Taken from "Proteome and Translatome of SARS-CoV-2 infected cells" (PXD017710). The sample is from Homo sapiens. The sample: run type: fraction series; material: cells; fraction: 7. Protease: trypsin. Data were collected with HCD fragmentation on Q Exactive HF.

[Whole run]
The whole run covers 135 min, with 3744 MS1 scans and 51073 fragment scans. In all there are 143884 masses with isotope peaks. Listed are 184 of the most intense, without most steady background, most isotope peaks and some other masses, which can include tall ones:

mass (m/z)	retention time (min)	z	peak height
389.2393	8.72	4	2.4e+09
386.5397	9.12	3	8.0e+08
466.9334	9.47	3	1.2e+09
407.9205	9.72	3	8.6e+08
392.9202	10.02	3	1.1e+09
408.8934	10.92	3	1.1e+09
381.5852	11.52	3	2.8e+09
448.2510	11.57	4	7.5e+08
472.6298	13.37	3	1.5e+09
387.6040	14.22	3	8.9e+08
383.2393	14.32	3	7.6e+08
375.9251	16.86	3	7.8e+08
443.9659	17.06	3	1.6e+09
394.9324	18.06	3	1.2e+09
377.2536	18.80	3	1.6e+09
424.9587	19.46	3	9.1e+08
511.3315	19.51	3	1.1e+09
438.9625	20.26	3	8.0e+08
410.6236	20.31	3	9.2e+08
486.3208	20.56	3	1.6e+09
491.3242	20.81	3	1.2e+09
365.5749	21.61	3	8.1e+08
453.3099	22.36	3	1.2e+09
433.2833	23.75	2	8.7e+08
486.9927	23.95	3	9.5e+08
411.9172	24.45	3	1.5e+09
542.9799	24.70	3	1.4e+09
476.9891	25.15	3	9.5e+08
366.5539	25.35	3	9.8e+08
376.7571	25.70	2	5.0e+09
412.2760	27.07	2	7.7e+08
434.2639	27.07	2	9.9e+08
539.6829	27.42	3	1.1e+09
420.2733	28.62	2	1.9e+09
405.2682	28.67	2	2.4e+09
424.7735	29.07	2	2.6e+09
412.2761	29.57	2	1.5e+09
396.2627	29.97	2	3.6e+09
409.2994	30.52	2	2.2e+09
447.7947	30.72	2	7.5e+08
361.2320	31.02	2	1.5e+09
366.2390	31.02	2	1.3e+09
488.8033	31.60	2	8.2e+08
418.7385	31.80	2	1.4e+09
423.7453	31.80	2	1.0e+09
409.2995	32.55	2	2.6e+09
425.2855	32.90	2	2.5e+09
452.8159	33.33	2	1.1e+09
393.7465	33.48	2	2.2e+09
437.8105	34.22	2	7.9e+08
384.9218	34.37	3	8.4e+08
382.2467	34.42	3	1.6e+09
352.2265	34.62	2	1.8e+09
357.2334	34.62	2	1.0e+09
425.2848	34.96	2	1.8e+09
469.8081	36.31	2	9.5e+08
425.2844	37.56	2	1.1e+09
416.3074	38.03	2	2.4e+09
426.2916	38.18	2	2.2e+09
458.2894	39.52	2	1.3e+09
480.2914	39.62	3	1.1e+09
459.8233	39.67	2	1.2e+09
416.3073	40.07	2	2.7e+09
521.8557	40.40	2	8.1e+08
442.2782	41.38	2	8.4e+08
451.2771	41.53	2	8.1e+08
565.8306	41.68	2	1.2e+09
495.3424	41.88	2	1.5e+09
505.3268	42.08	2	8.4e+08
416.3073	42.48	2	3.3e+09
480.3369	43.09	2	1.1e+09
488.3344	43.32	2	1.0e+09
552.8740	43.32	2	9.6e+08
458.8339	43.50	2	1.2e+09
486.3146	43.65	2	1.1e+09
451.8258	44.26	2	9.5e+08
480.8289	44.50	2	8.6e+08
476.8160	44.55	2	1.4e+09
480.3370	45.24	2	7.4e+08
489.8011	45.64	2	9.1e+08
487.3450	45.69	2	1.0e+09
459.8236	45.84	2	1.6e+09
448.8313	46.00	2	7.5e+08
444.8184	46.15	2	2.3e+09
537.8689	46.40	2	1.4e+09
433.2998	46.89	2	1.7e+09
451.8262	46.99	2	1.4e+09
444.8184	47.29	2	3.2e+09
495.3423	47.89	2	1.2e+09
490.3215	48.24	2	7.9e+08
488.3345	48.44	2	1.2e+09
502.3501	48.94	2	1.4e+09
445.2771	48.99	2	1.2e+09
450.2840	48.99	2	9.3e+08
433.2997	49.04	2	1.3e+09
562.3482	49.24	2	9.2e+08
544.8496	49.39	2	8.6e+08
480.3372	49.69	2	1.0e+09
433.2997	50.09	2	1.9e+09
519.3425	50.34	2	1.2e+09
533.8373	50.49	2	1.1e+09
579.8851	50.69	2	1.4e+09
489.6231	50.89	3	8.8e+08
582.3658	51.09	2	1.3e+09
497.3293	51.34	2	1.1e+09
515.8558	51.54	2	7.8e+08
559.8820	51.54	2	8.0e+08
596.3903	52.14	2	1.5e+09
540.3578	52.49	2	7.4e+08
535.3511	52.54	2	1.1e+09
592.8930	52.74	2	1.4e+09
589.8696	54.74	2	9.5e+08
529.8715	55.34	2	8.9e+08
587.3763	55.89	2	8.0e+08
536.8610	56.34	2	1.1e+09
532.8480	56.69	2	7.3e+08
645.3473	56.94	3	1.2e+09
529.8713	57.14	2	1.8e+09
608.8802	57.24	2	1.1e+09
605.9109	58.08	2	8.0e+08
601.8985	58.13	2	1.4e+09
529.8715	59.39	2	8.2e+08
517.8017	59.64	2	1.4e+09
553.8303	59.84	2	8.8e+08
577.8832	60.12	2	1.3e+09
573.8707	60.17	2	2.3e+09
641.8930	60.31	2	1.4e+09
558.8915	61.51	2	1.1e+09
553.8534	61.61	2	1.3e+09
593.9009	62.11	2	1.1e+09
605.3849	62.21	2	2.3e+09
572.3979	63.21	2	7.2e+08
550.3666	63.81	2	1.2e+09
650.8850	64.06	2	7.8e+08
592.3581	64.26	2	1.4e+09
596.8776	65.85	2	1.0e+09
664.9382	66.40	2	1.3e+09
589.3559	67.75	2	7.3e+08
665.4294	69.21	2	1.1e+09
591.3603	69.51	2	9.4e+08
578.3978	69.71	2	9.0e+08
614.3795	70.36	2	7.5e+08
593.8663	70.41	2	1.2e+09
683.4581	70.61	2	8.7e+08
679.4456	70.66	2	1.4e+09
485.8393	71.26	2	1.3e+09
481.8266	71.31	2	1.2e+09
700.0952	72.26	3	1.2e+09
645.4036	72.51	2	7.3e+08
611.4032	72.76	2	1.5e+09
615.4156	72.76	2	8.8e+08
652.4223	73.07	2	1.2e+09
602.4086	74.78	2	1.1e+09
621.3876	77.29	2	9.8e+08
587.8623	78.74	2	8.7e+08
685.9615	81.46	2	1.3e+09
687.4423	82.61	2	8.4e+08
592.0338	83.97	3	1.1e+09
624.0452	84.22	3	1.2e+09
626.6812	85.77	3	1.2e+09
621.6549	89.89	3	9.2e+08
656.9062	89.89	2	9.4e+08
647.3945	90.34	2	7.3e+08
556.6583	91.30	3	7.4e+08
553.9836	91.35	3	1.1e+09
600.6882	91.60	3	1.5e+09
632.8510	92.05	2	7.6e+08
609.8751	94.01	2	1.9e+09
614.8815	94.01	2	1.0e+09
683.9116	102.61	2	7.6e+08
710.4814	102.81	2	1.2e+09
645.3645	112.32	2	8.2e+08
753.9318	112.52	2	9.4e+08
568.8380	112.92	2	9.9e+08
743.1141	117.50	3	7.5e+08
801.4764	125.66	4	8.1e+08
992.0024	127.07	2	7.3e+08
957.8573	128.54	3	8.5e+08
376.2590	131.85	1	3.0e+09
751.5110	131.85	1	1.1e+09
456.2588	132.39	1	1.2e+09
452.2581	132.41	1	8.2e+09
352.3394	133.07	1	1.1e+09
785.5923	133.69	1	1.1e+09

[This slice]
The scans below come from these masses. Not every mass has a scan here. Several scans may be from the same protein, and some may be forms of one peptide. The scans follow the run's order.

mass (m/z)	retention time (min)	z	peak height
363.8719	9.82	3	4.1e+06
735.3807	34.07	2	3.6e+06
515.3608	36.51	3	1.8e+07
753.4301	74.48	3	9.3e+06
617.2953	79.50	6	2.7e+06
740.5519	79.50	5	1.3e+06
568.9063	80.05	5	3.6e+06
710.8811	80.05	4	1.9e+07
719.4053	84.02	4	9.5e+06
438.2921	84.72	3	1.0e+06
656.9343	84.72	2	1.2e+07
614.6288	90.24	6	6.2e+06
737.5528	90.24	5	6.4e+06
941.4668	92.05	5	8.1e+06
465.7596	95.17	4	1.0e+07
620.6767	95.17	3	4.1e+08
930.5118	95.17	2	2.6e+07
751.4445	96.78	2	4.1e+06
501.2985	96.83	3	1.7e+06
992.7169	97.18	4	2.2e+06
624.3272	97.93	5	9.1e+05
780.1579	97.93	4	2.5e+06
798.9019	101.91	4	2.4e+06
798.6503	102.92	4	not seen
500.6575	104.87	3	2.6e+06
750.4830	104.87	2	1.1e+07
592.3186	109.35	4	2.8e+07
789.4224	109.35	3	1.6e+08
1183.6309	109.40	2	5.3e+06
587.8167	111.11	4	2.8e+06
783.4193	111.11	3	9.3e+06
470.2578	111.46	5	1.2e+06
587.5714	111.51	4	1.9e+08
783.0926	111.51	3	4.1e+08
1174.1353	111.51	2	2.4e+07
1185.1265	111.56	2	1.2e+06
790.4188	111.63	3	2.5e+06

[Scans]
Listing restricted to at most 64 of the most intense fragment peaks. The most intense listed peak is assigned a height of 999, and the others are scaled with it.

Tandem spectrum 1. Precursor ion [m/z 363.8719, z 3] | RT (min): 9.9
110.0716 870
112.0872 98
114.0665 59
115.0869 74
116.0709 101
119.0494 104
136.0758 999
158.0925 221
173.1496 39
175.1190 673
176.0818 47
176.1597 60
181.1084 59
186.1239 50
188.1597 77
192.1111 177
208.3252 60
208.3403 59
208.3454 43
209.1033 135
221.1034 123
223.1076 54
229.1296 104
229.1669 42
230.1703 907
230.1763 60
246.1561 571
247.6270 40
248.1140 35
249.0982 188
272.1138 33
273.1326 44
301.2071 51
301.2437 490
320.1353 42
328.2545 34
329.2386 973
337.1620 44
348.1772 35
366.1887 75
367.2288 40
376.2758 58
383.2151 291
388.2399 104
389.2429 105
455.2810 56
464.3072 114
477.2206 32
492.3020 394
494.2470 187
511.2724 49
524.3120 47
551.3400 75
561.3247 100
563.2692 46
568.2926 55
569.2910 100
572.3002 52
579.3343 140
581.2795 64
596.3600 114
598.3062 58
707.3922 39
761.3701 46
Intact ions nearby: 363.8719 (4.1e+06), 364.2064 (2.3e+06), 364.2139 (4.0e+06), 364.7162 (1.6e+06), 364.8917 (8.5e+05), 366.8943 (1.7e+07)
Peptide: [TMT6plex]-VYSQHAR
Estimated confidence: 0.99
Explained peaks: 175.12 y1, 246.16 y2, 383.22 y3, 192.11 y3²⁺, 511.27 y4, 598.31 y5, 761.37 y6, 329.24 b1, 492.30 b2, 579.33 b3, 707.39 b4, 158.09 y1-NH3, 229.13 y2-NH3, 366.19 y3-NH3, 494.25 y4-NH3, 247.63 y4-NH3²⁺, 581.28 y5-NH3, 561.32 b3-H2O, 301.24 a1, 464.31 a2, 551.34 a3, 181.11 internal-HA-CO, 209.10 internal-HA, 337.16 internal-QHA, 110.07 H immonium, 112.09 R-NH3 immonium, 136.08 Y immonium, 230.17 intact tag

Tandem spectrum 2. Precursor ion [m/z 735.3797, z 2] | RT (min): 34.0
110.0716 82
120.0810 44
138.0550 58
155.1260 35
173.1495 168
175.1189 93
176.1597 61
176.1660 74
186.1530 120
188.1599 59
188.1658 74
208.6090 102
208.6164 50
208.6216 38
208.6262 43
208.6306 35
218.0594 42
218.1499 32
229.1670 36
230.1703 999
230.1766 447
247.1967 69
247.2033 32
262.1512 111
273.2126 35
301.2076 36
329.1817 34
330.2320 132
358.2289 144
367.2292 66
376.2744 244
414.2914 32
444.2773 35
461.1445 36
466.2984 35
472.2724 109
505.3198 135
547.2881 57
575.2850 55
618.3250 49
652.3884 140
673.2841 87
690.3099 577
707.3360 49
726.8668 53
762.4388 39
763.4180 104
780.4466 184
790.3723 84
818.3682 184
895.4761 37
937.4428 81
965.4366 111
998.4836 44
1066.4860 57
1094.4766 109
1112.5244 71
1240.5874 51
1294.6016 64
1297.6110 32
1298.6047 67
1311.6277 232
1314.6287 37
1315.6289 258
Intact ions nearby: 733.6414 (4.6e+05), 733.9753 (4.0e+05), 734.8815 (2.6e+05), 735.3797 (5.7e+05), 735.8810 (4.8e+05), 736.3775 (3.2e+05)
Peptide: [TMT6plex]-QNCDQFEK[TMT6plex]
Estimated confidence: 0.99
Explained peaks: 376.27 y1, 505.32 y2, 652.39 y3, 780.45 y4, 895.48 y5, 998.48 y6, 1112.52 y7, 358.23 b1, 472.27 b2, 575.29 b3, 690.31 b4, 818.37 b5, 965.44 b6, 1094.48 b7, 762.44 y4-H2O, 763.42 y4-NH3, 673.28 b4-NH3, 330.23 a1, 444.28 a2, 547.29 a3, 790.37 a5, 937.44 a6, 1066.49 a7, 726.87 precursor-NH3²⁺, 461.14 internal-NCDQ, 120.08 F immonium, 230.17 intact tag

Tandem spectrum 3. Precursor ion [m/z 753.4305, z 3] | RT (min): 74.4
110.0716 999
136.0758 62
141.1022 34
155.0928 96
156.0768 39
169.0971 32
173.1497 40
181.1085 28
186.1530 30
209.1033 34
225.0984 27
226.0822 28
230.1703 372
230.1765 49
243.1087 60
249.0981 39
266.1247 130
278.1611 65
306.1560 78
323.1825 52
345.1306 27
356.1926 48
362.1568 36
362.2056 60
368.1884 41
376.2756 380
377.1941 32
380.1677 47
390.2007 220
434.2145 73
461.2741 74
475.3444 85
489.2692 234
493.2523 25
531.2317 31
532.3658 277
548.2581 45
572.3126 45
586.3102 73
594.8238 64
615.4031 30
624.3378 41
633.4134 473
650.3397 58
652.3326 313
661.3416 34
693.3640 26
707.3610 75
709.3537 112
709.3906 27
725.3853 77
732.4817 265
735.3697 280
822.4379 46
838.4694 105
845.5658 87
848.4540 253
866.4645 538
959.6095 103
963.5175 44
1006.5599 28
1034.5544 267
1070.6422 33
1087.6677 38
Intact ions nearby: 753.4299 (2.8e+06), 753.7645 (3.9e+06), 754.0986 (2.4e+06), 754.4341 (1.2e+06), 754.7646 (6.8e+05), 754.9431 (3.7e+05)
Peptide: [TMT6plex]-C[Carbamidomethyl]VYTIPAHQNLVTGVK[TMT6plex]
Estimated confidence: 0.99
Explained peaks: 376.28 y1, 475.34 y2, 532.37 y3, 633.41 y4, 732.48 y5, 845.57 y6, 959.61 y7, 1087.67 y8, 390.20 b1, 489.27 b2, 652.33 b3, 866.46 b5, 963.52 b6, 1034.55 b7, 586.31 b8²⁺, 650.34 b9²⁺, 707.36 b10²⁺, 615.40 y4-H2O, 1070.64 y8-NH3, 735.37 b4-H2O, 848.45 b5-H2O, 362.21 a1, 461.27 a2, 624.34 a3, 838.47 a5, 1006.56 a7, 141.10 internal-PA-CO, 169.10 internal-PA, 181.11 internal-AH-CO, 209.10 internal-AH, 243.11 internal-QN, 266.12 internal-HQ, 306.16 internal-PAH, 356.19 internal-QNL, 380.17 internal-HQN, 434.21 internal-PAHQ, 493.25 internal-HQNL, 548.26 internal-PAHQN, 661.34 internal-PAHQNL, 110.07 H immonium, 136.08 Y immonium, 230.17 intact tag

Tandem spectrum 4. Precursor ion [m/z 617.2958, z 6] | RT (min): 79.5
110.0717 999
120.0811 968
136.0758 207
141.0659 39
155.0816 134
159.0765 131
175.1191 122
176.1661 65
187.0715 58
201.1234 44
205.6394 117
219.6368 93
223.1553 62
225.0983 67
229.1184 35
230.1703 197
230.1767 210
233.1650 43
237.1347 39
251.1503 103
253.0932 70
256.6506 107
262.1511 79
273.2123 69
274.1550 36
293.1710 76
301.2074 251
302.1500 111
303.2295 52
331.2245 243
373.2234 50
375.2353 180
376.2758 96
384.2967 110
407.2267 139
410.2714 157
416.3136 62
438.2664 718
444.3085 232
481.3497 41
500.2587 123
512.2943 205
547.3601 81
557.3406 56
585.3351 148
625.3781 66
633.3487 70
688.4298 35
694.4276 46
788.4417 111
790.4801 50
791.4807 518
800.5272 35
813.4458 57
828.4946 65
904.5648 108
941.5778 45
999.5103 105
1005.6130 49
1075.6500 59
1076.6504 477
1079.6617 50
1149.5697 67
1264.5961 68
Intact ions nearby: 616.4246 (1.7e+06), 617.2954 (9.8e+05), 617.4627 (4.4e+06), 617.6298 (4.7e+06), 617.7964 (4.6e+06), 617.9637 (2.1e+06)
Peptide: [TMT6plex]-AHFLDADPGFVHSDGTISHHDM[Oxidation]YDYLHLSR
Estimated confidence: 0.90
Explained peaks: 175.12 y1, 262.15 y2, 375.24 y3, 512.29 y4, 256.65 y4²⁺, 625.38 y5, 788.44 y6, 301.21 b1, 438.27 b2, 219.64 b2²⁺, 585.34 b3, 293.17 b3²⁺, 813.45 b5, 407.23 b5²⁺, 999.51 b7, 500.26 b7²⁺, 1149.57 y9-CH4SO, 1264.60 y10-CH4SO, 273.21 a1, 410.27 a2, 557.34 a3, 141.07 internal-GT-H2O, 155.08 internal-PG, 159.08 internal-GT, 187.07 internal-DA, 201.12 internal-IS, 223.16 internal-LH-CO, 225.10 internal-HS, 229.12 internal-LD, 237.13 internal-VH, 251.15 internal-LH, 253.09 internal-HD, 302.15 internal-PGF, 110.07 H immonium, 120.08 F immonium, 136.08 Y immonium, 230.17 intact tag

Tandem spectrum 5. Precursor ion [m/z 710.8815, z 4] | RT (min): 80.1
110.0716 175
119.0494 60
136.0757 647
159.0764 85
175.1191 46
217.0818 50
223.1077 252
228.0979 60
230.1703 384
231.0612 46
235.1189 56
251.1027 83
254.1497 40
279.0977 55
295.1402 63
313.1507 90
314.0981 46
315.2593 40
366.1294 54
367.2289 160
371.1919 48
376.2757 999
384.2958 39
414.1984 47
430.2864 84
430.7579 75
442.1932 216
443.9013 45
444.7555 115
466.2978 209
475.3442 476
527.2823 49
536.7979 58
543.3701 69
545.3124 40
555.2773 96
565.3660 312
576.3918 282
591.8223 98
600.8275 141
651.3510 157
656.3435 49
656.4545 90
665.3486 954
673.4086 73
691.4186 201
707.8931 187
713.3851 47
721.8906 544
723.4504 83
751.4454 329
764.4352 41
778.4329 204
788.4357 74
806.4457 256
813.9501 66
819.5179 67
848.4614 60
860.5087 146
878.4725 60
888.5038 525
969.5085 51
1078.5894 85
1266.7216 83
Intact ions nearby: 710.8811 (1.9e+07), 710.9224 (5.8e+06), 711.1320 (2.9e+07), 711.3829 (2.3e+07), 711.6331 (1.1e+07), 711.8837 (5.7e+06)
Peptide: [TMT6plex]-HVVWHPSQELLASASYDDTVK[TMT6plex]
Estimated confidence: 0.99
Explained peaks: 376.28 y1, 475.34 y2, 576.39 y3, 691.42 y4, 806.45 y5, 969.51 y6, 367.23 b1, 466.30 b2, 565.37 b3, 751.45 b4, 888.50 b5, 444.76 b5²⁺, 536.80 b7²⁺, 600.83 b8²⁺, 665.35 b9²⁺, 443.90 b9³⁺, 721.89 b10²⁺, 778.43 b11²⁺, 813.95 b12²⁺, 673.41 y4-H2O, 788.44 y5-H2O, 591.82 b8-H2O²⁺, 656.34 b9-H2O²⁺, 848.46 b13-H2O²⁺, 723.45 a4, 860.51 a5, 159.08 internal-AS, 217.08 internal-DT, 223.11 internal-SY-CO, 231.06 internal-DD, 235.12 internal-HP, 251.10 internal-SY, 279.10 internal-YD, 295.14 internal-PSQ-H2O, 313.15 internal-PSQ, 366.13 internal-SYD, 371.19 internal-QEL, 442.19 internal-PSQE, 555.28 internal-PSQEL, 110.07 H immonium, 136.08 Y immonium, 230.17 intact tag

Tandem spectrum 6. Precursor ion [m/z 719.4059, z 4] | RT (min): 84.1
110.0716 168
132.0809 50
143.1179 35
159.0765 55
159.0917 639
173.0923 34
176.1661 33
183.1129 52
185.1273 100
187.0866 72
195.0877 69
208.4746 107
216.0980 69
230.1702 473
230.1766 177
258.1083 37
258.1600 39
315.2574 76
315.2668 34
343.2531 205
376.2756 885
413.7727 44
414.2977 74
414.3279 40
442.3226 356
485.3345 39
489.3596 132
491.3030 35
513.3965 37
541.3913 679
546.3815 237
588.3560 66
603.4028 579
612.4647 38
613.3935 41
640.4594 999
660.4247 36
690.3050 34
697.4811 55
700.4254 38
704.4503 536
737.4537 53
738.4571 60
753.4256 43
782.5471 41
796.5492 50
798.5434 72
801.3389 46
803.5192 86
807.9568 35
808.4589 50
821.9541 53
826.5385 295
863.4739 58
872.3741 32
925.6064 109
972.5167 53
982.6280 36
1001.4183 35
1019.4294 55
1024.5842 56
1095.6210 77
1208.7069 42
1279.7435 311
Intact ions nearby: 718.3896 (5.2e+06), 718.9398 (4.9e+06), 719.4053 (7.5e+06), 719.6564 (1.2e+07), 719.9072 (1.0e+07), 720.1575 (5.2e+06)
Peptide: [TMT6plex]-IVVVWVGTNNHGHTAEQVTGGIK[TMT6plex]
Estimated confidence: 0.99
Explained peaks: 376.28 y1, 489.36 y2, 546.38 y3, 603.40 y4, 704.45 y5, 803.52 y6, 343.25 b1, 442.32 b2, 541.39 b3, 640.46 b4, 826.54 b5, 925.61 b6, 982.63 b7, 753.43 b12²⁺, 821.95 b13²⁺, 972.52 b16²⁺, 863.47 b14-H2O²⁺, 315.26 a1, 414.33 a2, 513.40 a3, 612.46 a4, 798.54 a5, 159.08 internal-GT, 173.09 internal-TA, 195.09 internal-HG, 216.10 internal-TN, 258.11 internal-EQ, 110.07 H immonium, 159.09 W immonium, 230.17 intact tag

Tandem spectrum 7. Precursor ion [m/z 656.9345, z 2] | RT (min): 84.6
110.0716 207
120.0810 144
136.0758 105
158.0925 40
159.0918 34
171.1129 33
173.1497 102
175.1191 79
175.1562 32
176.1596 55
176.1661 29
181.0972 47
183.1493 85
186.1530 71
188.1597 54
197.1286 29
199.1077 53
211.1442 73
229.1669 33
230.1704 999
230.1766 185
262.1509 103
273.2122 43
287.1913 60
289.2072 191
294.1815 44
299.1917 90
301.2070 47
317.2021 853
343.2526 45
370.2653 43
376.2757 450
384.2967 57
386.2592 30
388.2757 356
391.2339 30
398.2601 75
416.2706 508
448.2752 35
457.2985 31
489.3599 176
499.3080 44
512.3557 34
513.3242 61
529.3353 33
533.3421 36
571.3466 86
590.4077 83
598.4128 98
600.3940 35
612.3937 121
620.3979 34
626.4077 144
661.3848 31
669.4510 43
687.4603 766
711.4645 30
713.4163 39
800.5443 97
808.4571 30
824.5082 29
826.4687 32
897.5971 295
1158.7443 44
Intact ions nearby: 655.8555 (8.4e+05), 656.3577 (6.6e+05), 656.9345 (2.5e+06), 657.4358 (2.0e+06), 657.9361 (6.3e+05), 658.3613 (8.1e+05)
Peptide: [TMT6plex]-SVPLPTLK[TMT6plex]
Estimated confidence: 0.99
Explained peaks: 376.28 y1, 489.36 y2, 590.41 y3, 687.46 y4, 800.54 y5, 897.60 y6, 317.20 b1, 416.27 b2, 513.32 b3, 626.41 b4, 824.51 b6, 669.45 y4-H2O, 398.26 b2-H2O, 289.21 a1, 388.28 a2, 598.41 a4, 171.11 internal-PT-CO, 181.10 internal-PT-H2O, 183.15 internal-PL-CO, 197.13 internal-VP, 199.11 internal-PT, 211.14 internal-PL, 230.17 intact tag

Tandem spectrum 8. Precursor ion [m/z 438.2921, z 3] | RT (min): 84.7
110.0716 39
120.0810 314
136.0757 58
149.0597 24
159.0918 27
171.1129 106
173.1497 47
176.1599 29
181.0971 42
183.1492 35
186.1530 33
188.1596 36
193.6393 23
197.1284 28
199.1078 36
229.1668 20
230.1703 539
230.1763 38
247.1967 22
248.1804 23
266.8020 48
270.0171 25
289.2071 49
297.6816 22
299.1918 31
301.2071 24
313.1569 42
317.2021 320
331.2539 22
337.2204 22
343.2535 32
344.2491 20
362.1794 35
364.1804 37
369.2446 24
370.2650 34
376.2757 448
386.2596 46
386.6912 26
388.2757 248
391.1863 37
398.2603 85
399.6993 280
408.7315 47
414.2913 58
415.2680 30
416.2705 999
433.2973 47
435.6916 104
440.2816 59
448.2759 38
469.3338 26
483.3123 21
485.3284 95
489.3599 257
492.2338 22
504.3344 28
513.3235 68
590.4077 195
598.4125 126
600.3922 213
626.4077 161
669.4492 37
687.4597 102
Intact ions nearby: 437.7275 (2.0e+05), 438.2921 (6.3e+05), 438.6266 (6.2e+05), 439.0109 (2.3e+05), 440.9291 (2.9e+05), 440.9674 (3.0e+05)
Same neutral mass as scan 7, at another charge and at about the same time. The peaks in common include scan 7's b1, b2, b3, b4, y1, y2, y3 and y4.
Peptide: [TMT6plex]-SVPLPTLK[TMT6plex]
Estimated confidence: 0.99
Explained peaks: 376.28 y1, 489.36 y2, 590.41 y3, 687.46 y4, 317.20 b1, 416.27 b2, 513.32 b3, 626.41 b4, 669.45 y4-H2O, 398.26 b2-H2O, 289.21 a1, 388.28 a2, 485.33 a3, 598.41 a4, 171.11 internal-PT-CO, 181.10 internal-PT-H2O, 197.13 internal-VP, 199.11 internal-PT, 230.17 intact tag

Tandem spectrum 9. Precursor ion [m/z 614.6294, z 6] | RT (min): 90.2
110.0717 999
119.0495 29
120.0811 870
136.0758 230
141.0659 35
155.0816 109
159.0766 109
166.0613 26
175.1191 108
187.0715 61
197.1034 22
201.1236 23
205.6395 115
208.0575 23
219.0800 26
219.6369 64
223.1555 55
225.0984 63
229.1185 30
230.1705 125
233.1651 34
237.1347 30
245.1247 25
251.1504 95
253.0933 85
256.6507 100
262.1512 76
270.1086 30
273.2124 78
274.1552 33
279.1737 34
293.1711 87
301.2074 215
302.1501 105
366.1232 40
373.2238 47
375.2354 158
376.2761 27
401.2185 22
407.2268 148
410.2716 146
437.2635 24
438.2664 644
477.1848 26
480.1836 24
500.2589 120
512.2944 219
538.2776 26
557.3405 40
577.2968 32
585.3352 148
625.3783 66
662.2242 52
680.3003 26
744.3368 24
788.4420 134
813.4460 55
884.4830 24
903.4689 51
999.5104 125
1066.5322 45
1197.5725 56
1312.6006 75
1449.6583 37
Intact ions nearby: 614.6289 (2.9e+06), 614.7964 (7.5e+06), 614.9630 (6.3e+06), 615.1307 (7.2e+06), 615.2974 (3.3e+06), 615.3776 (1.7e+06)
Relative to scan 4, the neutral mass is about 16.00 Da lighter. The peaks in common include that scan's b7²⁺, y1, y2, y3, y4, y4²⁺, y5 and y6.
Peptide: [TMT6plex]-AHFLDADPGFVHSDGTISHHDMYDYLHLSR
Estimated confidence: 0.99
Explained peaks: 175.12 y1, 262.15 y2, 375.24 y3, 512.29 y4, 256.65 y4²⁺, 625.38 y5, 788.44 y6, 903.47 y7, 1066.53 y8, 1197.57 y9, 1312.60 y10, 1449.66 y11, 301.21 b1, 438.27 b2, 219.64 b2²⁺, 585.34 b3, 293.17 b3²⁺, 813.45 b5, 407.23 b5²⁺, 884.48 b6, 999.51 b7, 500.26 b7²⁺, 577.30 b9²⁺, 245.12 y2-NH3, 273.21 a1, 410.27 a2, 557.34 a3, 141.07 internal-GT-H2O, 155.08 internal-PG, 159.08 internal-GT, 187.07 internal-DA, 197.10 internal-HS-CO, 201.12 internal-IS, 223.16 internal-LH-CO, 225.10 internal-HS, 229.12 internal-LD, 237.13 internal-VH, 251.15 internal-LH, 253.09 internal-HD, 270.11 internal-DPG, 302.15 internal-PGF, 401.22 internal-PGFV, 477.18 internal-SHHD, 538.28 internal-PGFVH, 110.07 H immonium, 120.08 F immonium, 136.08 Y immonium, 230.17 intact tag

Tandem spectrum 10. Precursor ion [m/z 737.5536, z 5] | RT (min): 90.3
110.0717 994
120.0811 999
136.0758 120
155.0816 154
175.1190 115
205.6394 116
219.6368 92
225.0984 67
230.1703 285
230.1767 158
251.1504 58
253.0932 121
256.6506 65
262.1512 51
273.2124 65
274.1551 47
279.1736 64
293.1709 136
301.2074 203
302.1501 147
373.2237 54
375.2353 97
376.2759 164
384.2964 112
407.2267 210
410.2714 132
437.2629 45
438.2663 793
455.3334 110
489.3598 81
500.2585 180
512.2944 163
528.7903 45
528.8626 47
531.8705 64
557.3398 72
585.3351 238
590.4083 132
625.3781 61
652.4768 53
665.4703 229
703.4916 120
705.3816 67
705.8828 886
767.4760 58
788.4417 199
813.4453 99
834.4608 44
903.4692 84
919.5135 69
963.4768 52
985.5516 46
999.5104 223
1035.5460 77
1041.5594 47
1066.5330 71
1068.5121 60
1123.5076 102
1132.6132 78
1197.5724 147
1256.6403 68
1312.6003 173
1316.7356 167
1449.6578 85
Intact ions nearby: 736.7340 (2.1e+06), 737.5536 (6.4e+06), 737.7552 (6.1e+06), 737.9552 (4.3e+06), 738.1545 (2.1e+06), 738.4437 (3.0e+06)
Peptide: [TMT6plex]-AHFLDADPGFVHSDGTISHHDMYDYLHLSR isolated at M+1
Estimated confidence: 0.99
Explained peaks: 175.12 y1, 262.15 y2, 375.24 y3, 512.29 y4, 256.65 y4²⁺, 625.38 y5, 788.44 y6, 903.47 y7, 1066.53 y8, 1197.57 y9, 1312.60 y10, 1449.66 y11, 301.21 b1, 438.27 b2, 219.64 b2²⁺, 585.34 b3, 293.17 b3²⁺, 813.45 b5, 407.23 b5²⁺, 999.51 b7, 500.26 b7²⁺, 273.21 a1, 410.27 a2, 557.34 a3, 155.08 internal-PG, 225.10 internal-HS, 251.15 internal-LH, 253.09 internal-HD, 302.15 internal-PGF, 110.07 H immonium, 120.08 F immonium, 136.08 Y immonium, 230.17 intact tag

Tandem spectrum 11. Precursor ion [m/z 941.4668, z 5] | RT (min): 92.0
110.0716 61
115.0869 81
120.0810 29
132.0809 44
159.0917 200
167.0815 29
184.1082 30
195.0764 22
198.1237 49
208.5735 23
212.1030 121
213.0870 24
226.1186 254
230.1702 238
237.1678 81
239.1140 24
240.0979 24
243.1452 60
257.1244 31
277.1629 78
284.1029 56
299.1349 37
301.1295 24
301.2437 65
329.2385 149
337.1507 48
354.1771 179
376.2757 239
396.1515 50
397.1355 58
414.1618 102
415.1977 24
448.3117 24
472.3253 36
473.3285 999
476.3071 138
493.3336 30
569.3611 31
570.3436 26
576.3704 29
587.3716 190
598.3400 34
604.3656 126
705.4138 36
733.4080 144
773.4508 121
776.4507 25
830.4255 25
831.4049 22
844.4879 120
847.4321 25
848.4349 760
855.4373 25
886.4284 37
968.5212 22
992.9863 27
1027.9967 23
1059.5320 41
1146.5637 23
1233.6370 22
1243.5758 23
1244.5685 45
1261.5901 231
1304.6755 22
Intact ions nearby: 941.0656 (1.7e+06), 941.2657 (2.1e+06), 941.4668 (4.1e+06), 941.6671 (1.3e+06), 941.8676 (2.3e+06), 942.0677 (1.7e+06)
Peptide: [TMT6plex]-VFQEDPNSDPQQPTFSLTAHLHQAHSQDVNC[Carbamidomethyl]VAWNPK[TMT6plex] isolated at M+2
Estimated confidence: 0.85
Explained peaks: 376.28 y1, 473.33 y2, 237.17 y2²⁺, 587.37 y3, 773.45 y4, 844.49 y5, 329.24 b1, 476.31 b2, 604.37 b3, 733.41 b4, 848.43 b5, 1059.53 b7, 1146.56 b8, 1261.59 b9, 569.36 y3-H2O, 570.34 y3-NH3, 830.43 b5-H2O, 831.40 b5-NH3, 1243.58 b9-H2O, 1244.57 b9-NH3, 301.24 a1, 448.31 a2, 576.37 a3, 705.41 a4, 184.11 internal-PN-CO, 198.12 internal-PQ-CO, 212.10 internal-PN, 213.09 internal-DP, 226.12 internal-PQ, 257.12 internal-QQ, 299.13 internal-PNS, 301.13 internal-WN, 354.18 internal-PQQ, 414.16 internal-DPNS, 110.07 H immonium, 120.08 F immonium, 159.09 W immonium, 230.17 intact tag

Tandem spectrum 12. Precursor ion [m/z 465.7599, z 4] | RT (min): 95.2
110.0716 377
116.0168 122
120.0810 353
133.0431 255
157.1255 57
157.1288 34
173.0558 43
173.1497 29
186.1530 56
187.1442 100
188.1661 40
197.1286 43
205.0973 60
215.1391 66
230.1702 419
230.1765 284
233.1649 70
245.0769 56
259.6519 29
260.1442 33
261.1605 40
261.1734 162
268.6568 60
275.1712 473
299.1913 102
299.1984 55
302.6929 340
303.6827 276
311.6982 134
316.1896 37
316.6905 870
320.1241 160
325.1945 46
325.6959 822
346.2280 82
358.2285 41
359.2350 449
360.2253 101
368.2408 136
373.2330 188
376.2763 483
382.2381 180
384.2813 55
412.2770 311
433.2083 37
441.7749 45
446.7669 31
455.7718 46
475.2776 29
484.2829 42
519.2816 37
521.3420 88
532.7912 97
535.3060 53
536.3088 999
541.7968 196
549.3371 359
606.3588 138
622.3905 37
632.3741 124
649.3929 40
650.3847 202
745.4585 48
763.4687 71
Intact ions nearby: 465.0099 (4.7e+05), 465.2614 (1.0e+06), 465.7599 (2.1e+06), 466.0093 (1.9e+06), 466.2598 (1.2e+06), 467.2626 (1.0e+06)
Peptide: [TMT6plex]-S[Dehydrated]LHTLFGDELC[Carbamidomethyl]K[TMT6plex]
Estimated confidence: 0.90
Explained peaks: 376.28 y1, 536.31 y2, 268.66 y2²⁺, 649.39 y3, 299.19 b1, 412.28 b2, 549.34 b3, 275.17 b3²⁺, 650.38 b4, 325.70 b4²⁺, 763.47 b5, 382.24 b5²⁺, 455.77 b6²⁺, 484.28 b7²⁺, 541.80 b8²⁺, 519.28 y2-NH3, 260.14 y2-NH3²⁺, 632.37 b4-H2O, 316.69 b4-H2O²⁺, 745.46 b5-H2O, 373.23 b5-H2O²⁺, 446.77 b6-H2O²⁺, 475.28 b7-H2O²⁺, 532.79 b8-H2O²⁺, 384.28 a2, 521.34 a3, 622.39 a4, 173.06 internal-GD, 187.14 internal-TL-CO, 197.13 internal-TL-H2O, 205.10 internal-FG, 215.14 internal-TL, 233.16 internal-LF-CO, 245.08 internal-DE, 261.16 internal-LF, 320.12 internal-FGD, 433.21 internal-LFGD, 110.07 H immonium, 120.08 F immonium, 133.04 C(cam) immonium, 230.17 intact tag

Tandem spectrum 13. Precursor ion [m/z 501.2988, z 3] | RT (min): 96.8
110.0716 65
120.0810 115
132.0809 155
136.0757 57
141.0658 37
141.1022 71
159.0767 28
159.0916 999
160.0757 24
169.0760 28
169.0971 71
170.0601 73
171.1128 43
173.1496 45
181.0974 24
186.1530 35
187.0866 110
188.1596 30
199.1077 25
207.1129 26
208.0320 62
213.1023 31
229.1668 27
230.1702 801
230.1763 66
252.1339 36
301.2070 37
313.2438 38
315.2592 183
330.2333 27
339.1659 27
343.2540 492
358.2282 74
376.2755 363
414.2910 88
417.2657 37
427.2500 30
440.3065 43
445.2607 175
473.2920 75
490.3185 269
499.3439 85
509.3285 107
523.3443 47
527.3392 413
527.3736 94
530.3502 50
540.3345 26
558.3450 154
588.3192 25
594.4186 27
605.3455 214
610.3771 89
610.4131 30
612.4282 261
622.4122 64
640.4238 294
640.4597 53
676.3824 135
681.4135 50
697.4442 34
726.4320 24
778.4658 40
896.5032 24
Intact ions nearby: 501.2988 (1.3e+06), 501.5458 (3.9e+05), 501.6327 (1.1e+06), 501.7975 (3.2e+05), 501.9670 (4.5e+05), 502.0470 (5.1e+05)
Peptide: [TMT6plex]-LPSLWADNK[TMT6plex]
Estimated confidence: 0.99
Explained peaks: 376.28 y1, 490.32 y2, 605.35 y3, 676.38 y4, 343.25 b1, 440.31 b2, 527.34 b3, 640.42 b4, 473.29 y2-NH3, 588.32 y3-NH3, 509.33 b3-H2O, 622.41 b4-H2O, 315.26 a1, 499.34 a3, 612.43 a4, 159.09 W immonium, 230.17 intact tag

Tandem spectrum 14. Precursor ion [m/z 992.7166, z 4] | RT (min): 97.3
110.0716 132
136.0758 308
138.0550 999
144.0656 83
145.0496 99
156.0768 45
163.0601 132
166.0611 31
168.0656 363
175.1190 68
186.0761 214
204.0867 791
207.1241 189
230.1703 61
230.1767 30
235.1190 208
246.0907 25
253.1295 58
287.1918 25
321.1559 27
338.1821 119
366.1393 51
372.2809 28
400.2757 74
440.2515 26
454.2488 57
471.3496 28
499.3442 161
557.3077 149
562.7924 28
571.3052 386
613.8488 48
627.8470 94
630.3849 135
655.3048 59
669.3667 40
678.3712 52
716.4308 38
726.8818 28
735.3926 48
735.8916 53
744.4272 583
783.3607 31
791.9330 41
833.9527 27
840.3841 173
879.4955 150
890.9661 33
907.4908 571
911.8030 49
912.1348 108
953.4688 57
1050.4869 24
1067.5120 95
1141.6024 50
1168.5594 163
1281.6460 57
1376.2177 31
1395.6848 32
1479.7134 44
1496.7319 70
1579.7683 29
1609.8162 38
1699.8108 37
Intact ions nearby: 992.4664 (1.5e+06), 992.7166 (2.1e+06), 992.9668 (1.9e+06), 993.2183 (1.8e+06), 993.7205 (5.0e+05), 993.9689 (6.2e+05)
Peptide: unassigned

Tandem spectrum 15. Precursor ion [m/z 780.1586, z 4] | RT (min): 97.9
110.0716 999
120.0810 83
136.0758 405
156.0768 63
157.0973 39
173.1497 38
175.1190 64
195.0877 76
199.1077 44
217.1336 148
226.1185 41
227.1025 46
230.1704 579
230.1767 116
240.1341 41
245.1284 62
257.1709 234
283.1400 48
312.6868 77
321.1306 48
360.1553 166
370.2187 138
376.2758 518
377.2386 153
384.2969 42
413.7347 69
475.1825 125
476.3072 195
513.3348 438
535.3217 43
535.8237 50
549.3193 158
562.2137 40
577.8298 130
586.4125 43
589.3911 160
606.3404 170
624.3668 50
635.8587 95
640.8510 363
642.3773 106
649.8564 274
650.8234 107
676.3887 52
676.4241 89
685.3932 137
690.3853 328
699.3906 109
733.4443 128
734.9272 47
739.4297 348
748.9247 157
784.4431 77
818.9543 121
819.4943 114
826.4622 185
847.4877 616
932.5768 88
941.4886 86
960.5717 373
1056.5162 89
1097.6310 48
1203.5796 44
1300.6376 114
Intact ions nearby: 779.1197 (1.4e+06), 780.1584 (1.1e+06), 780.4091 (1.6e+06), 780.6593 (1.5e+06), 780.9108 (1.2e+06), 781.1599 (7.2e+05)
Peptide: [TMT6plex]-FVLSGNLHGGSVVASYPFDDSPEHK[TMT6plex]
Estimated confidence: 0.99
Explained peaks: 376.28 y1, 513.33 y2, 257.17 y2²⁺, 642.38 y3, 739.43 y4, 370.22 y4²⁺, 826.46 y5, 413.73 y5²⁺, 941.49 y6, 1056.52 y7, 1203.58 y8, 1300.64 y9, 650.82 y9²⁺, 377.24 b1, 476.31 b2, 589.39 b3, 676.42 b4, 733.44 b5, 847.49 b6, 960.57 b7, 1097.63 b8, 549.32 b8²⁺, 577.83 b9²⁺, 606.34 b10²⁺, 649.86 b11²⁺, 699.39 b12²⁺, 748.92 b13²⁺, 784.44 b14²⁺, 624.37 y3-H2O, 312.69 y3-H2O²⁺, 640.85 b11-H2O²⁺, 690.39 b12-H2O²⁺, 818.95 b15-H2O²⁺, 819.49 a6, 932.58 a7, 195.09 internal-HG, 199.11 internal-PE-CO, 217.13 internal-PF-CO, 227.10 internal-PE, 245.13 internal-PF, 360.16 internal-PFD, 475.18 internal-PFDD, 562.21 internal-PFDDS, 110.07 H immonium, 120.08 F immonium, 136.08 Y immonium, 230.17 intact tag

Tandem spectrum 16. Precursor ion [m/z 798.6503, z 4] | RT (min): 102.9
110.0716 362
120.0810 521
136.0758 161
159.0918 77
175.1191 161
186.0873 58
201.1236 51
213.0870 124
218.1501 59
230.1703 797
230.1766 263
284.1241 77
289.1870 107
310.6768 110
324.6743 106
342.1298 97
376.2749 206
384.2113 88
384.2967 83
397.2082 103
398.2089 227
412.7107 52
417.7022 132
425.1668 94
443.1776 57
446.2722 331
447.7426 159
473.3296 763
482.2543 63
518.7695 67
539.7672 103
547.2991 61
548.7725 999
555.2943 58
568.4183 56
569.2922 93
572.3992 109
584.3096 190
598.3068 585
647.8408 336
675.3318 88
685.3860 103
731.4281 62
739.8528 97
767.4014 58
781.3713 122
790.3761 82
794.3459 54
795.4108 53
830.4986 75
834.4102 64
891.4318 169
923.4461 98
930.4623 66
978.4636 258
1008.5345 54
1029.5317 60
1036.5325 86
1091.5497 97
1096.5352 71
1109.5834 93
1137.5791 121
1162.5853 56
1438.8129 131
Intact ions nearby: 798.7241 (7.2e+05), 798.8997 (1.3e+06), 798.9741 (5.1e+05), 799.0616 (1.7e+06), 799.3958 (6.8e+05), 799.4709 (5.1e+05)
Peptide: [TMT6plex]-GHSHFVSDVVISSDGQFALSGSWDGTLR isolated at M+1
Estimated confidence: 0.90
Explained peaks: 175.12 y1, 446.27 y4, 834.41 y7, 891.43 y8, 978.46 y9, 1091.55 y10, 1162.59 y11, 324.67 b4²⁺, 795.41 b5, 398.21 b5²⁺, 447.74 b6²⁺, 1096.54 b8, 548.77 b8²⁺, 598.31 b9²⁺, 647.84 b10²⁺, 482.25 b7-H2O²⁺, 539.77 b8-H2O²⁺, 186.09 internal-GQ, 201.12 internal-IS, 110.07 H immonium, 120.08 F immonium, 159.09 W immonium, 230.17 intact tag

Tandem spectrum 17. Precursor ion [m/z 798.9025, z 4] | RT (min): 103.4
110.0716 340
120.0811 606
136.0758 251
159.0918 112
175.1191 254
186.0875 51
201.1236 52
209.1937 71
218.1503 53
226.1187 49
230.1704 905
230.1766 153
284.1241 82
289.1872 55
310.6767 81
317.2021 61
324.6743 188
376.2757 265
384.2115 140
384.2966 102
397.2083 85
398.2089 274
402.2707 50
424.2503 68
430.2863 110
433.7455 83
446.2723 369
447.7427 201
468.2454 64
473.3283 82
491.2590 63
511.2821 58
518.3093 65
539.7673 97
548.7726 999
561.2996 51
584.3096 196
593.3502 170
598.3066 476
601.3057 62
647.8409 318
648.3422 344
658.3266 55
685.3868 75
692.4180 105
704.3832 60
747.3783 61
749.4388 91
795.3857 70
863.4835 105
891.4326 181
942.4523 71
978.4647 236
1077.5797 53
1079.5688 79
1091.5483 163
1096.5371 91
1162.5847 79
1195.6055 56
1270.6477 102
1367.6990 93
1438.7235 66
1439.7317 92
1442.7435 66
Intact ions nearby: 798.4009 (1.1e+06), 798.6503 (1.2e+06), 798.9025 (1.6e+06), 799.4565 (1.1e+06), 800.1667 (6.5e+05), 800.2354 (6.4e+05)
Peptide: [TMT6plex]-GHSHFVSDVVISSDGQFALSGSWDGTLR isolated at M+2
Estimated confidence: 0.99
Explained peaks: 175.12 y1, 446.27 y4, 561.30 y5, 747.38 y6, 891.43 y8, 978.46 y9, 1091.55 y10, 1162.58 y11, 424.25 b2, 511.28 b3, 648.34 b4, 324.67 b4²⁺, 398.21 b5²⁺, 447.74 b6²⁺, 491.26 b7²⁺, 1096.54 b8, 548.77 b8²⁺, 1195.61 b9, 598.31 b9²⁺, 647.84 b10²⁺, 704.38 b11²⁺, 539.77 b8-H2O²⁺, 186.09 internal-GQ, 201.12 internal-IS, 110.07 H immonium, 120.08 F immonium, 159.09 W immonium, 230.17 intact tag

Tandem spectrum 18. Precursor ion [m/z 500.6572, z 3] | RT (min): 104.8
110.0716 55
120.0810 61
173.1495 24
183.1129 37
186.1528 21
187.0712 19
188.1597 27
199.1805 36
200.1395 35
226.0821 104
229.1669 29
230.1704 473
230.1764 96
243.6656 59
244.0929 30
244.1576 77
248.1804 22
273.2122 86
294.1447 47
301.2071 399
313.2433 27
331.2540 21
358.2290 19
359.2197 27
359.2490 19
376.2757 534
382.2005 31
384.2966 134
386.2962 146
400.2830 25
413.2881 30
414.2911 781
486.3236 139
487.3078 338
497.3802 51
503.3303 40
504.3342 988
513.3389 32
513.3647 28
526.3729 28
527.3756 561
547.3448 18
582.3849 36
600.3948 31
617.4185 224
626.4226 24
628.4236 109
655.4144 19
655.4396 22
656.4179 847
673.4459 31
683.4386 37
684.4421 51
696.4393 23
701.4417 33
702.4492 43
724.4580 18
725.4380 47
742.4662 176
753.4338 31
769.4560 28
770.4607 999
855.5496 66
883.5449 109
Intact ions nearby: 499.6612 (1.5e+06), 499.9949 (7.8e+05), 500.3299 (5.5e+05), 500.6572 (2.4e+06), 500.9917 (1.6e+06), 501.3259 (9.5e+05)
Peptide: [TMT6plex]-AIIENLIQK[TMT6plex]
Estimated confidence: 0.99
Explained peaks: 376.28 y1, 504.33 y2, 617.42 y3, 301.21 b1, 414.29 b2, 527.38 b3, 656.42 b4, 770.46 b5, 883.54 b6, 359.25 y1-NH3, 486.32 y2-H2O, 487.31 y2-NH3, 244.16 y2-NH3²⁺, 600.39 y3-NH3, 753.43 b5-NH3, 273.21 a1, 386.30 a2, 628.42 a4, 742.47 a5, 855.55 a6, 226.08 internal-EN-H2O, 244.09 internal-EN, 230.17 intact tag

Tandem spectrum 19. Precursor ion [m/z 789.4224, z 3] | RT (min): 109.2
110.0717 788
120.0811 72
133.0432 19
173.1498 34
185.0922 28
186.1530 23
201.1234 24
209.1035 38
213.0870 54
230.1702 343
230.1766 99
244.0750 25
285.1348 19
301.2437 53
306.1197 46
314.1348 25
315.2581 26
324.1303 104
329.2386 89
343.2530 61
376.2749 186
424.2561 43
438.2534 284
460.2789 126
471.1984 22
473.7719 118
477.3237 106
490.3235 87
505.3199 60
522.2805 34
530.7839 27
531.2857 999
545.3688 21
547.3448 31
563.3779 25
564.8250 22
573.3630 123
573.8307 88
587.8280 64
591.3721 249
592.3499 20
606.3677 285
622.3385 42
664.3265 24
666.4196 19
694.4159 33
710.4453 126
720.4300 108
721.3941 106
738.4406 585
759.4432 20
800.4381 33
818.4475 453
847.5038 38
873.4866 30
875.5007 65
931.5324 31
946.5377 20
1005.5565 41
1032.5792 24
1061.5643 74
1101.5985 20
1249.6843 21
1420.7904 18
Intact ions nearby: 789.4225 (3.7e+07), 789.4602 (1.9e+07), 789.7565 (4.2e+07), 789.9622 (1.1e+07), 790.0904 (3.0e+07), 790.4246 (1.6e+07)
Peptide: [TMT6plex]-LFTFHADIC[Carbamidomethyl]TLPDTEK[TMT6plex]
Estimated confidence: 0.99
Explained peaks: 376.27 y1, 505.32 y2, 606.37 y3, 721.39 y4, 818.45 y5, 931.53 y6, 1032.58 y7, 343.25 b1, 490.32 b2, 591.37 b3, 738.44 b4, 875.50 b5, 438.25 b5²⁺, 946.54 b6, 473.77 b6²⁺, 1061.56 b7, 531.29 b7²⁺, 587.83 b8²⁺, 800.44 y5-H2O, 573.36 b3-H2O, 720.43 b4-H2O, 522.28 b7-H2O²⁺, 315.26 a1, 563.38 a3, 710.45 a4, 847.50 a5, 185.09 internal-PD-CO, 209.10 internal-HA, 213.09 internal-PD, 285.13 internal-FH, 314.13 internal-PDT, 324.13 internal-HAD, 471.20 internal-FHAD, 110.07 H immonium, 120.08 F immonium, 133.04 C(cam) immonium, 230.17 intact tag

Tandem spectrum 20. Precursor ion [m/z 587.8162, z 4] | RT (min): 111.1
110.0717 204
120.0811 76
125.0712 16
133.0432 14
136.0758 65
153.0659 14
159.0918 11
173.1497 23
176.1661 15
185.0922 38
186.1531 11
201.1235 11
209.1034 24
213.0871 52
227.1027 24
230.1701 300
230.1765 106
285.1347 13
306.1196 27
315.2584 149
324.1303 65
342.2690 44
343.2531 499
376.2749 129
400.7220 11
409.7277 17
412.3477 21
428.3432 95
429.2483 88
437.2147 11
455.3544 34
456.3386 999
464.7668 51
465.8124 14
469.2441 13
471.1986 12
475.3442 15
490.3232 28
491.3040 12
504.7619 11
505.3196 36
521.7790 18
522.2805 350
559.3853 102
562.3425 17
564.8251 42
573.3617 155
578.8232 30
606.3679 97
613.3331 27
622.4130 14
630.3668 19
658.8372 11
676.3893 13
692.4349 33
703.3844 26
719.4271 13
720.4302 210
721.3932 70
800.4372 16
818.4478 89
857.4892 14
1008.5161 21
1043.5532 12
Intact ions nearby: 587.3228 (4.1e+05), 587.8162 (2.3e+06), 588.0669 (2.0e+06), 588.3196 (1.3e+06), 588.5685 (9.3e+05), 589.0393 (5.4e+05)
Against scan 19, this peptide measures about 18.01 Da lighter. Shared peaks include scan 19's b1, b2, y1, y2, y3, y4 and y5. Moved by the same mass, divided by the ion's charge: scan 19's b3 to 573.36, b4 to 720.43, b5 to 857.49, b5²⁺ to 429.25, b6²⁺ to 464.77.
Peptide: [TMT6plex]-LFT[Dehydrated]FHADIC[Carbamidomethyl]TLPDTEK[TMT6plex]
Estimated confidence: 0.90
Explained peaks: 376.27 y1, 505.32 y2, 606.37 y3, 721.39 y4, 818.45 y5, 409.73 y5²⁺, 343.25 b1, 490.32 b2, 573.36 b3, 720.43 b4, 857.49 b5, 429.25 b5²⁺, 464.77 b6²⁺, 1043.55 b7, 522.28 b7²⁺, 578.82 b8²⁺, 658.84 b9²⁺, 703.38 y4-H2O, 800.44 y5-H2O, 400.72 y5-H2O²⁺, 315.26 a1, 692.43 a4, 185.09 internal-PD-CO, 209.10 internal-HA, 213.09 internal-PD, 285.13 internal-FH, 324.13 internal-HAD, 437.21 internal-HADI, 471.20 internal-FHAD, 110.07 H immonium, 120.08 F immonium, 133.04 C(cam) immonium, 230.17 intact tag

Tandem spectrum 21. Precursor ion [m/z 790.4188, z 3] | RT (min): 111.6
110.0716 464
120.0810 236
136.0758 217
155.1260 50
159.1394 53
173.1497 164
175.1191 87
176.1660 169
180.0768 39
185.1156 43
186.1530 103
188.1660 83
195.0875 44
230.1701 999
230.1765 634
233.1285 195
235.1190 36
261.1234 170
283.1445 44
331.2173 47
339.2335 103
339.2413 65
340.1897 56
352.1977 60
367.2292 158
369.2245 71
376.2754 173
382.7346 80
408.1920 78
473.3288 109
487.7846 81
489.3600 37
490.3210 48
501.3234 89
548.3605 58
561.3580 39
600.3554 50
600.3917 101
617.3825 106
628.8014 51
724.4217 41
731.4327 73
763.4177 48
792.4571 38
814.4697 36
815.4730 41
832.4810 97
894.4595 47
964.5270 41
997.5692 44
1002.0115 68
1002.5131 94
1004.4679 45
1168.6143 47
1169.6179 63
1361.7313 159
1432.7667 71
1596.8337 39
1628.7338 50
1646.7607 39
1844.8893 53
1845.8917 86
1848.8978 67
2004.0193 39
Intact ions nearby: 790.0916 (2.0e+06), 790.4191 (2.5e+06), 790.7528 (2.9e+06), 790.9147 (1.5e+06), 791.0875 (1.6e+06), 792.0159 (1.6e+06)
Peptide: [TMT6plex]-HPYFYAPELLYYANK[TMT6plex] with a sodium ion in place of a proton (+21.982 Da) (unlocalised)
Estimated confidence: 0.75
Explained peaks: 376.28 y1, 490.32 y2, 561.36 y3, 724.42 y4, 1361.73 y9, 1432.77 y10, 1002.01 y14²⁺, 367.23 b1, 628.80 b8²⁺, 339.23 a1, 408.19 internal-PYF, 110.07 H immonium, 120.08 F immonium, 136.08 Y immonium, 230.17 intact tag, 1002.51 y14²⁺ iso1

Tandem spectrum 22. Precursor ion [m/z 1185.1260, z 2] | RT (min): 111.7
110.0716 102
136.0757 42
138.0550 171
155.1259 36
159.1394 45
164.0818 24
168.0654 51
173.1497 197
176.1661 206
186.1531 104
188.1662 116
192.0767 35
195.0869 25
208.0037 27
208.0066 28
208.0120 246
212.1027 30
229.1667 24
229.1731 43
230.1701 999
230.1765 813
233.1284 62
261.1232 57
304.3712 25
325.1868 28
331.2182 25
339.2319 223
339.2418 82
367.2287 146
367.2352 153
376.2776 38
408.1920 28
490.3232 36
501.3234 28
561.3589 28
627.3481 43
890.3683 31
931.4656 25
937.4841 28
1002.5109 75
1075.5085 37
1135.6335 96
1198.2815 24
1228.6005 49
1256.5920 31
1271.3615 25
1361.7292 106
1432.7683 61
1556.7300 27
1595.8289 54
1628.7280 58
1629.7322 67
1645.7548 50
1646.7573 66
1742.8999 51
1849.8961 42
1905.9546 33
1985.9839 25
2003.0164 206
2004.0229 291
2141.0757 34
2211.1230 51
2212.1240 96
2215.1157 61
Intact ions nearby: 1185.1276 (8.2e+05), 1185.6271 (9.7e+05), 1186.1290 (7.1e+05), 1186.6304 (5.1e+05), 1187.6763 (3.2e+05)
Peptide: [TMT6plex]-HPYFYAPELLYYANK[TMT6plex] plus a sodium ion in place of a proton (+21.982 Da), site not determined
Estimated confidence: 0.90
Explained peaks: 376.28 y1, 490.32 y2, 561.36 y3, 1361.73 y9, 1432.77 y10, 1595.83 y11, 1742.90 y12, 1905.95 y13, 2003.02 y14, 367.23 b1, 627.35 b3, 937.48 b5, 1256.59 b8, 1985.98 y14-NH3, 931.47 b13-H2O²⁺, 339.23 a1, 1228.60 a8, 408.19 internal-PYF, 110.07 H immonium, 136.08 Y immonium, 230.17 intact tag, 2004.02 y14 iso1

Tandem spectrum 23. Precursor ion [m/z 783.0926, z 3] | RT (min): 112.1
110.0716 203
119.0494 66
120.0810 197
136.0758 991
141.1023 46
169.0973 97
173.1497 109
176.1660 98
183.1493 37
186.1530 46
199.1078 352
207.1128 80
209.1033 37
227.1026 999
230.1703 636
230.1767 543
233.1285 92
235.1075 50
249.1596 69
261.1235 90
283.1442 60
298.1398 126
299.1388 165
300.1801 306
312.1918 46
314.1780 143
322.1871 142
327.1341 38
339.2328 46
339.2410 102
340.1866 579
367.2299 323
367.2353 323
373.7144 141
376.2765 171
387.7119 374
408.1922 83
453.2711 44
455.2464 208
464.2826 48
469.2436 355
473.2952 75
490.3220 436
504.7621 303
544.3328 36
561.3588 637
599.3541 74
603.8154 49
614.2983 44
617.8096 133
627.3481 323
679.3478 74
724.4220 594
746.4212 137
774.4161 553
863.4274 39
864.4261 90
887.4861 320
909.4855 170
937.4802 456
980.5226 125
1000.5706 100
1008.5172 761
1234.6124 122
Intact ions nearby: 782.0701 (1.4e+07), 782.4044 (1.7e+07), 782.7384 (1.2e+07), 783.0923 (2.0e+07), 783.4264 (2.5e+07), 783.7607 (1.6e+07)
Compared with scan 22, this peptide measures about 21.98 Da lighter. The peaks in common include scan 22's b1, b3, b5, y1, y2 and y3. Shifted by that mass: that scan's b8 to 1234.61.
Peptide: [TMT6plex]-HPYFYAPELLYYANK[TMT6plex]
Estimated confidence: 0.99
Explained peaks: 376.28 y1, 490.32 y2, 561.36 y3, 724.42 y4, 887.49 y5, 1000.57 y6, 367.23 b1, 464.28 b2, 627.35 b3, 314.18 b3²⁺, 774.42 b4, 387.71 b4²⁺, 937.48 b5, 469.24 b5²⁺, 1008.52 b6, 504.76 b6²⁺, 1234.61 b8, 617.81 b8²⁺, 473.30 y2-NH3, 544.33 y3-NH3, 339.23 a1, 599.35 a3, 746.42 a4, 909.49 a5, 980.52 a6, 141.10 internal-AP-CO, 169.10 internal-AP, 199.11 internal-PE-CO, 207.11 internal-YA-CO, 227.10 internal-PE, 233.13 internal-PY-CO, 235.11 internal-YA, 261.12 internal-PY, 298.14 internal-APE, 299.14 internal-YY-CO, 327.13 internal-YY, 340.19 internal-PEL, 408.19 internal-PYF, 453.27 internal-PELL, 110.07 H immonium, 120.08 F immonium, 136.08 Y immonium, 230.17 intact tag

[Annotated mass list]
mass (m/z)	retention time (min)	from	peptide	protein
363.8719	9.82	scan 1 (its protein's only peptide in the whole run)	[TMT6plex]-VYSQHAR	SMG8 (rests on one peptide)
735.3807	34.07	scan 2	[TMT6plex]-QNCDQFEK[TMT6plex]	ALB of Bos taurus, a contaminant
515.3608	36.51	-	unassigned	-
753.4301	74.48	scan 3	[TMT6plex]-C[Carbamidomethyl]VYTIPAHQNLVTGVK[TMT6plex]	PRPF4
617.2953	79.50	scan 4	[TMT6plex]-AHFLDADPGFVHSDGTISHHDM[Oxidation]YDYLHLSR	PAFAH1B3
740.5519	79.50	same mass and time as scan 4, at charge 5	[TMT6plex]-AHFLDADPGFVHSDGTISHHDM[Oxidation]YDYLHLSR	PAFAH1B3
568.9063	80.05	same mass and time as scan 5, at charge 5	[TMT6plex]-HVVWHPSQELLASASYDDTVK[TMT6plex]	CIAO1
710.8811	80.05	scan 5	[TMT6plex]-HVVWHPSQELLASASYDDTVK[TMT6plex]	CIAO1
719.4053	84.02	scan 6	[TMT6plex]-IVVVWVGTNNHGHTAEQVTGGIK[TMT6plex]	PAFAH1B3
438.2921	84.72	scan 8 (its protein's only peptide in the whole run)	[TMT6plex]-SVPLPTLK[TMT6plex]	TOX4 (rests on one peptide)
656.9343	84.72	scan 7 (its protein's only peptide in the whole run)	[TMT6plex]-SVPLPTLK[TMT6plex]	TOX4 (rests on one peptide)
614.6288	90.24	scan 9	[TMT6plex]-AHFLDADPGFVHSDGTISHHDMYDYLHLSR	PAFAH1B3
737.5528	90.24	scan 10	[TMT6plex]-AHFLDADPGFVHSDGTISHHDMYDYLHLSR isolated at M+1	PAFAH1B3
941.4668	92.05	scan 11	[TMT6plex]-VFQEDPNSDPQQPTFSLTAHLHQAHSQDVNC[Carbamidomethyl]VAWNPK[TMT6plex] isolated at M+2	CIAO1
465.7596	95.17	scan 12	[TMT6plex]-S[Dehydrated]LHTLFGDELC[Carbamidomethyl]K[TMT6plex]	ALB of Bos taurus, a contaminant
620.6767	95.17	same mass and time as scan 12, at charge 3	[TMT6plex]-S[Dehydrated]LHTLFGDELC[Carbamidomethyl]K[TMT6plex]	ALB of Bos taurus, a contaminant
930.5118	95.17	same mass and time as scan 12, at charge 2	[TMT6plex]-S[Dehydrated]LHTLFGDELC[Carbamidomethyl]K[TMT6plex]	ALB of Bos taurus, a contaminant
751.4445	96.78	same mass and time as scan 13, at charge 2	[TMT6plex]-LPSLWADNK[TMT6plex]	CPD
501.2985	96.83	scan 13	[TMT6plex]-LPSLWADNK[TMT6plex]	CPD
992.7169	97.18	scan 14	unassigned	-
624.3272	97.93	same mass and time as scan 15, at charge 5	[TMT6plex]-FVLSGNLHGGSVVASYPFDDSPEHK[TMT6plex]	CPD
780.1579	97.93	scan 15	[TMT6plex]-FVLSGNLHGGSVVASYPFDDSPEHK[TMT6plex]	CPD
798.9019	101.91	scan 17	[TMT6plex]-GHSHFVSDVVISSDGQFALSGSWDGTLR isolated at M+2	RACK1
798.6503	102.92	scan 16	[TMT6plex]-GHSHFVSDVVISSDGQFALSGSWDGTLR isolated at M+1	RACK1
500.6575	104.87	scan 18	[TMT6plex]-AIIENLIQK[TMT6plex]	CPD
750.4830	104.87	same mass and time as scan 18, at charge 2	[TMT6plex]-AIIENLIQK[TMT6plex]	CPD
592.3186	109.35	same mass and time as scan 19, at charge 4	[TMT6plex]-LFTFHADIC[Carbamidomethyl]TLPDTEK[TMT6plex]	ALB of Bos taurus, a contaminant
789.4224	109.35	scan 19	[TMT6plex]-LFTFHADIC[Carbamidomethyl]TLPDTEK[TMT6plex]	ALB of Bos taurus, a contaminant
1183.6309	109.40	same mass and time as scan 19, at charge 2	[TMT6plex]-LFTFHADIC[Carbamidomethyl]TLPDTEK[TMT6plex]	ALB of Bos taurus, a contaminant
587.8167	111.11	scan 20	[TMT6plex]-LFT[Dehydrated]FHADIC[Carbamidomethyl]TLPDTEK[TMT6plex]	ALB of Bos taurus, a contaminant
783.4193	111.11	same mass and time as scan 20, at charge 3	[TMT6plex]-LFT[Dehydrated]FHADIC[Carbamidomethyl]TLPDTEK[TMT6plex]	ALB of Bos taurus, a contaminant
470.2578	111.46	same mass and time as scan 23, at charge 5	[TMT6plex]-HPYFYAPELLYYANK[TMT6plex]	ALB of Bos taurus, a contaminant
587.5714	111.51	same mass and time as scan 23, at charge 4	[TMT6plex]-HPYFYAPELLYYANK[TMT6plex]	ALB of Bos taurus, a contaminant
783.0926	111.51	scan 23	[TMT6plex]-HPYFYAPELLYYANK[TMT6plex]	ALB of Bos taurus, a contaminant
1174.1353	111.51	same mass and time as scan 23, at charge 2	[TMT6plex]-HPYFYAPELLYYANK[TMT6plex]	ALB of Bos taurus, a contaminant
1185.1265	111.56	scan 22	[TMT6plex]-HPYFYAPELLYYANK[TMT6plex] with a sodium ion in place of a proton (+21.982 Da); the site is not settled	ALB of Bos taurus, a contaminant
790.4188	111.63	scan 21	[TMT6plex]-HPYFYAPELLYYANK[TMT6plex] and a sodium ion in place of a proton (+21.982 Da), position not fixed by the fragments (uncertain)	ALB of Bos taurus, a contaminant, if the peptide is right

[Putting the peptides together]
- Scans 2, 12, 19, 20, 22 and 23: 4 peptides of Albumin (ALB, P02769, Bos taurus), a common contaminant. These scans cover residues 89-100, 169-183, 413-420 and 529-544 of its 607 residues. Scan 21 may belong here too.
- Scans 4, 6, 9 and 10: 2 peptides of Platelet-activating factor acetylhydrolase IB subunit alpha1 (PAFAH1B3, Q15102). These scans cover residues 96-118 and 169-198 of its 231 residues.
- Scans 5 and 11: 2 peptides of Probable cytosolic iron-sulfur protein assembly protein CIAO1 (CIAO1, O76071). These scans cover residues 155-175 and 278-314 of its 339 residues.
- Scans 13, 15 and 18: 3 peptides of Carboxypeptidase D (CPD, O75976). These scans cover residues 250-274, 1078-1086 and 1193-1201 of its 1380 residues.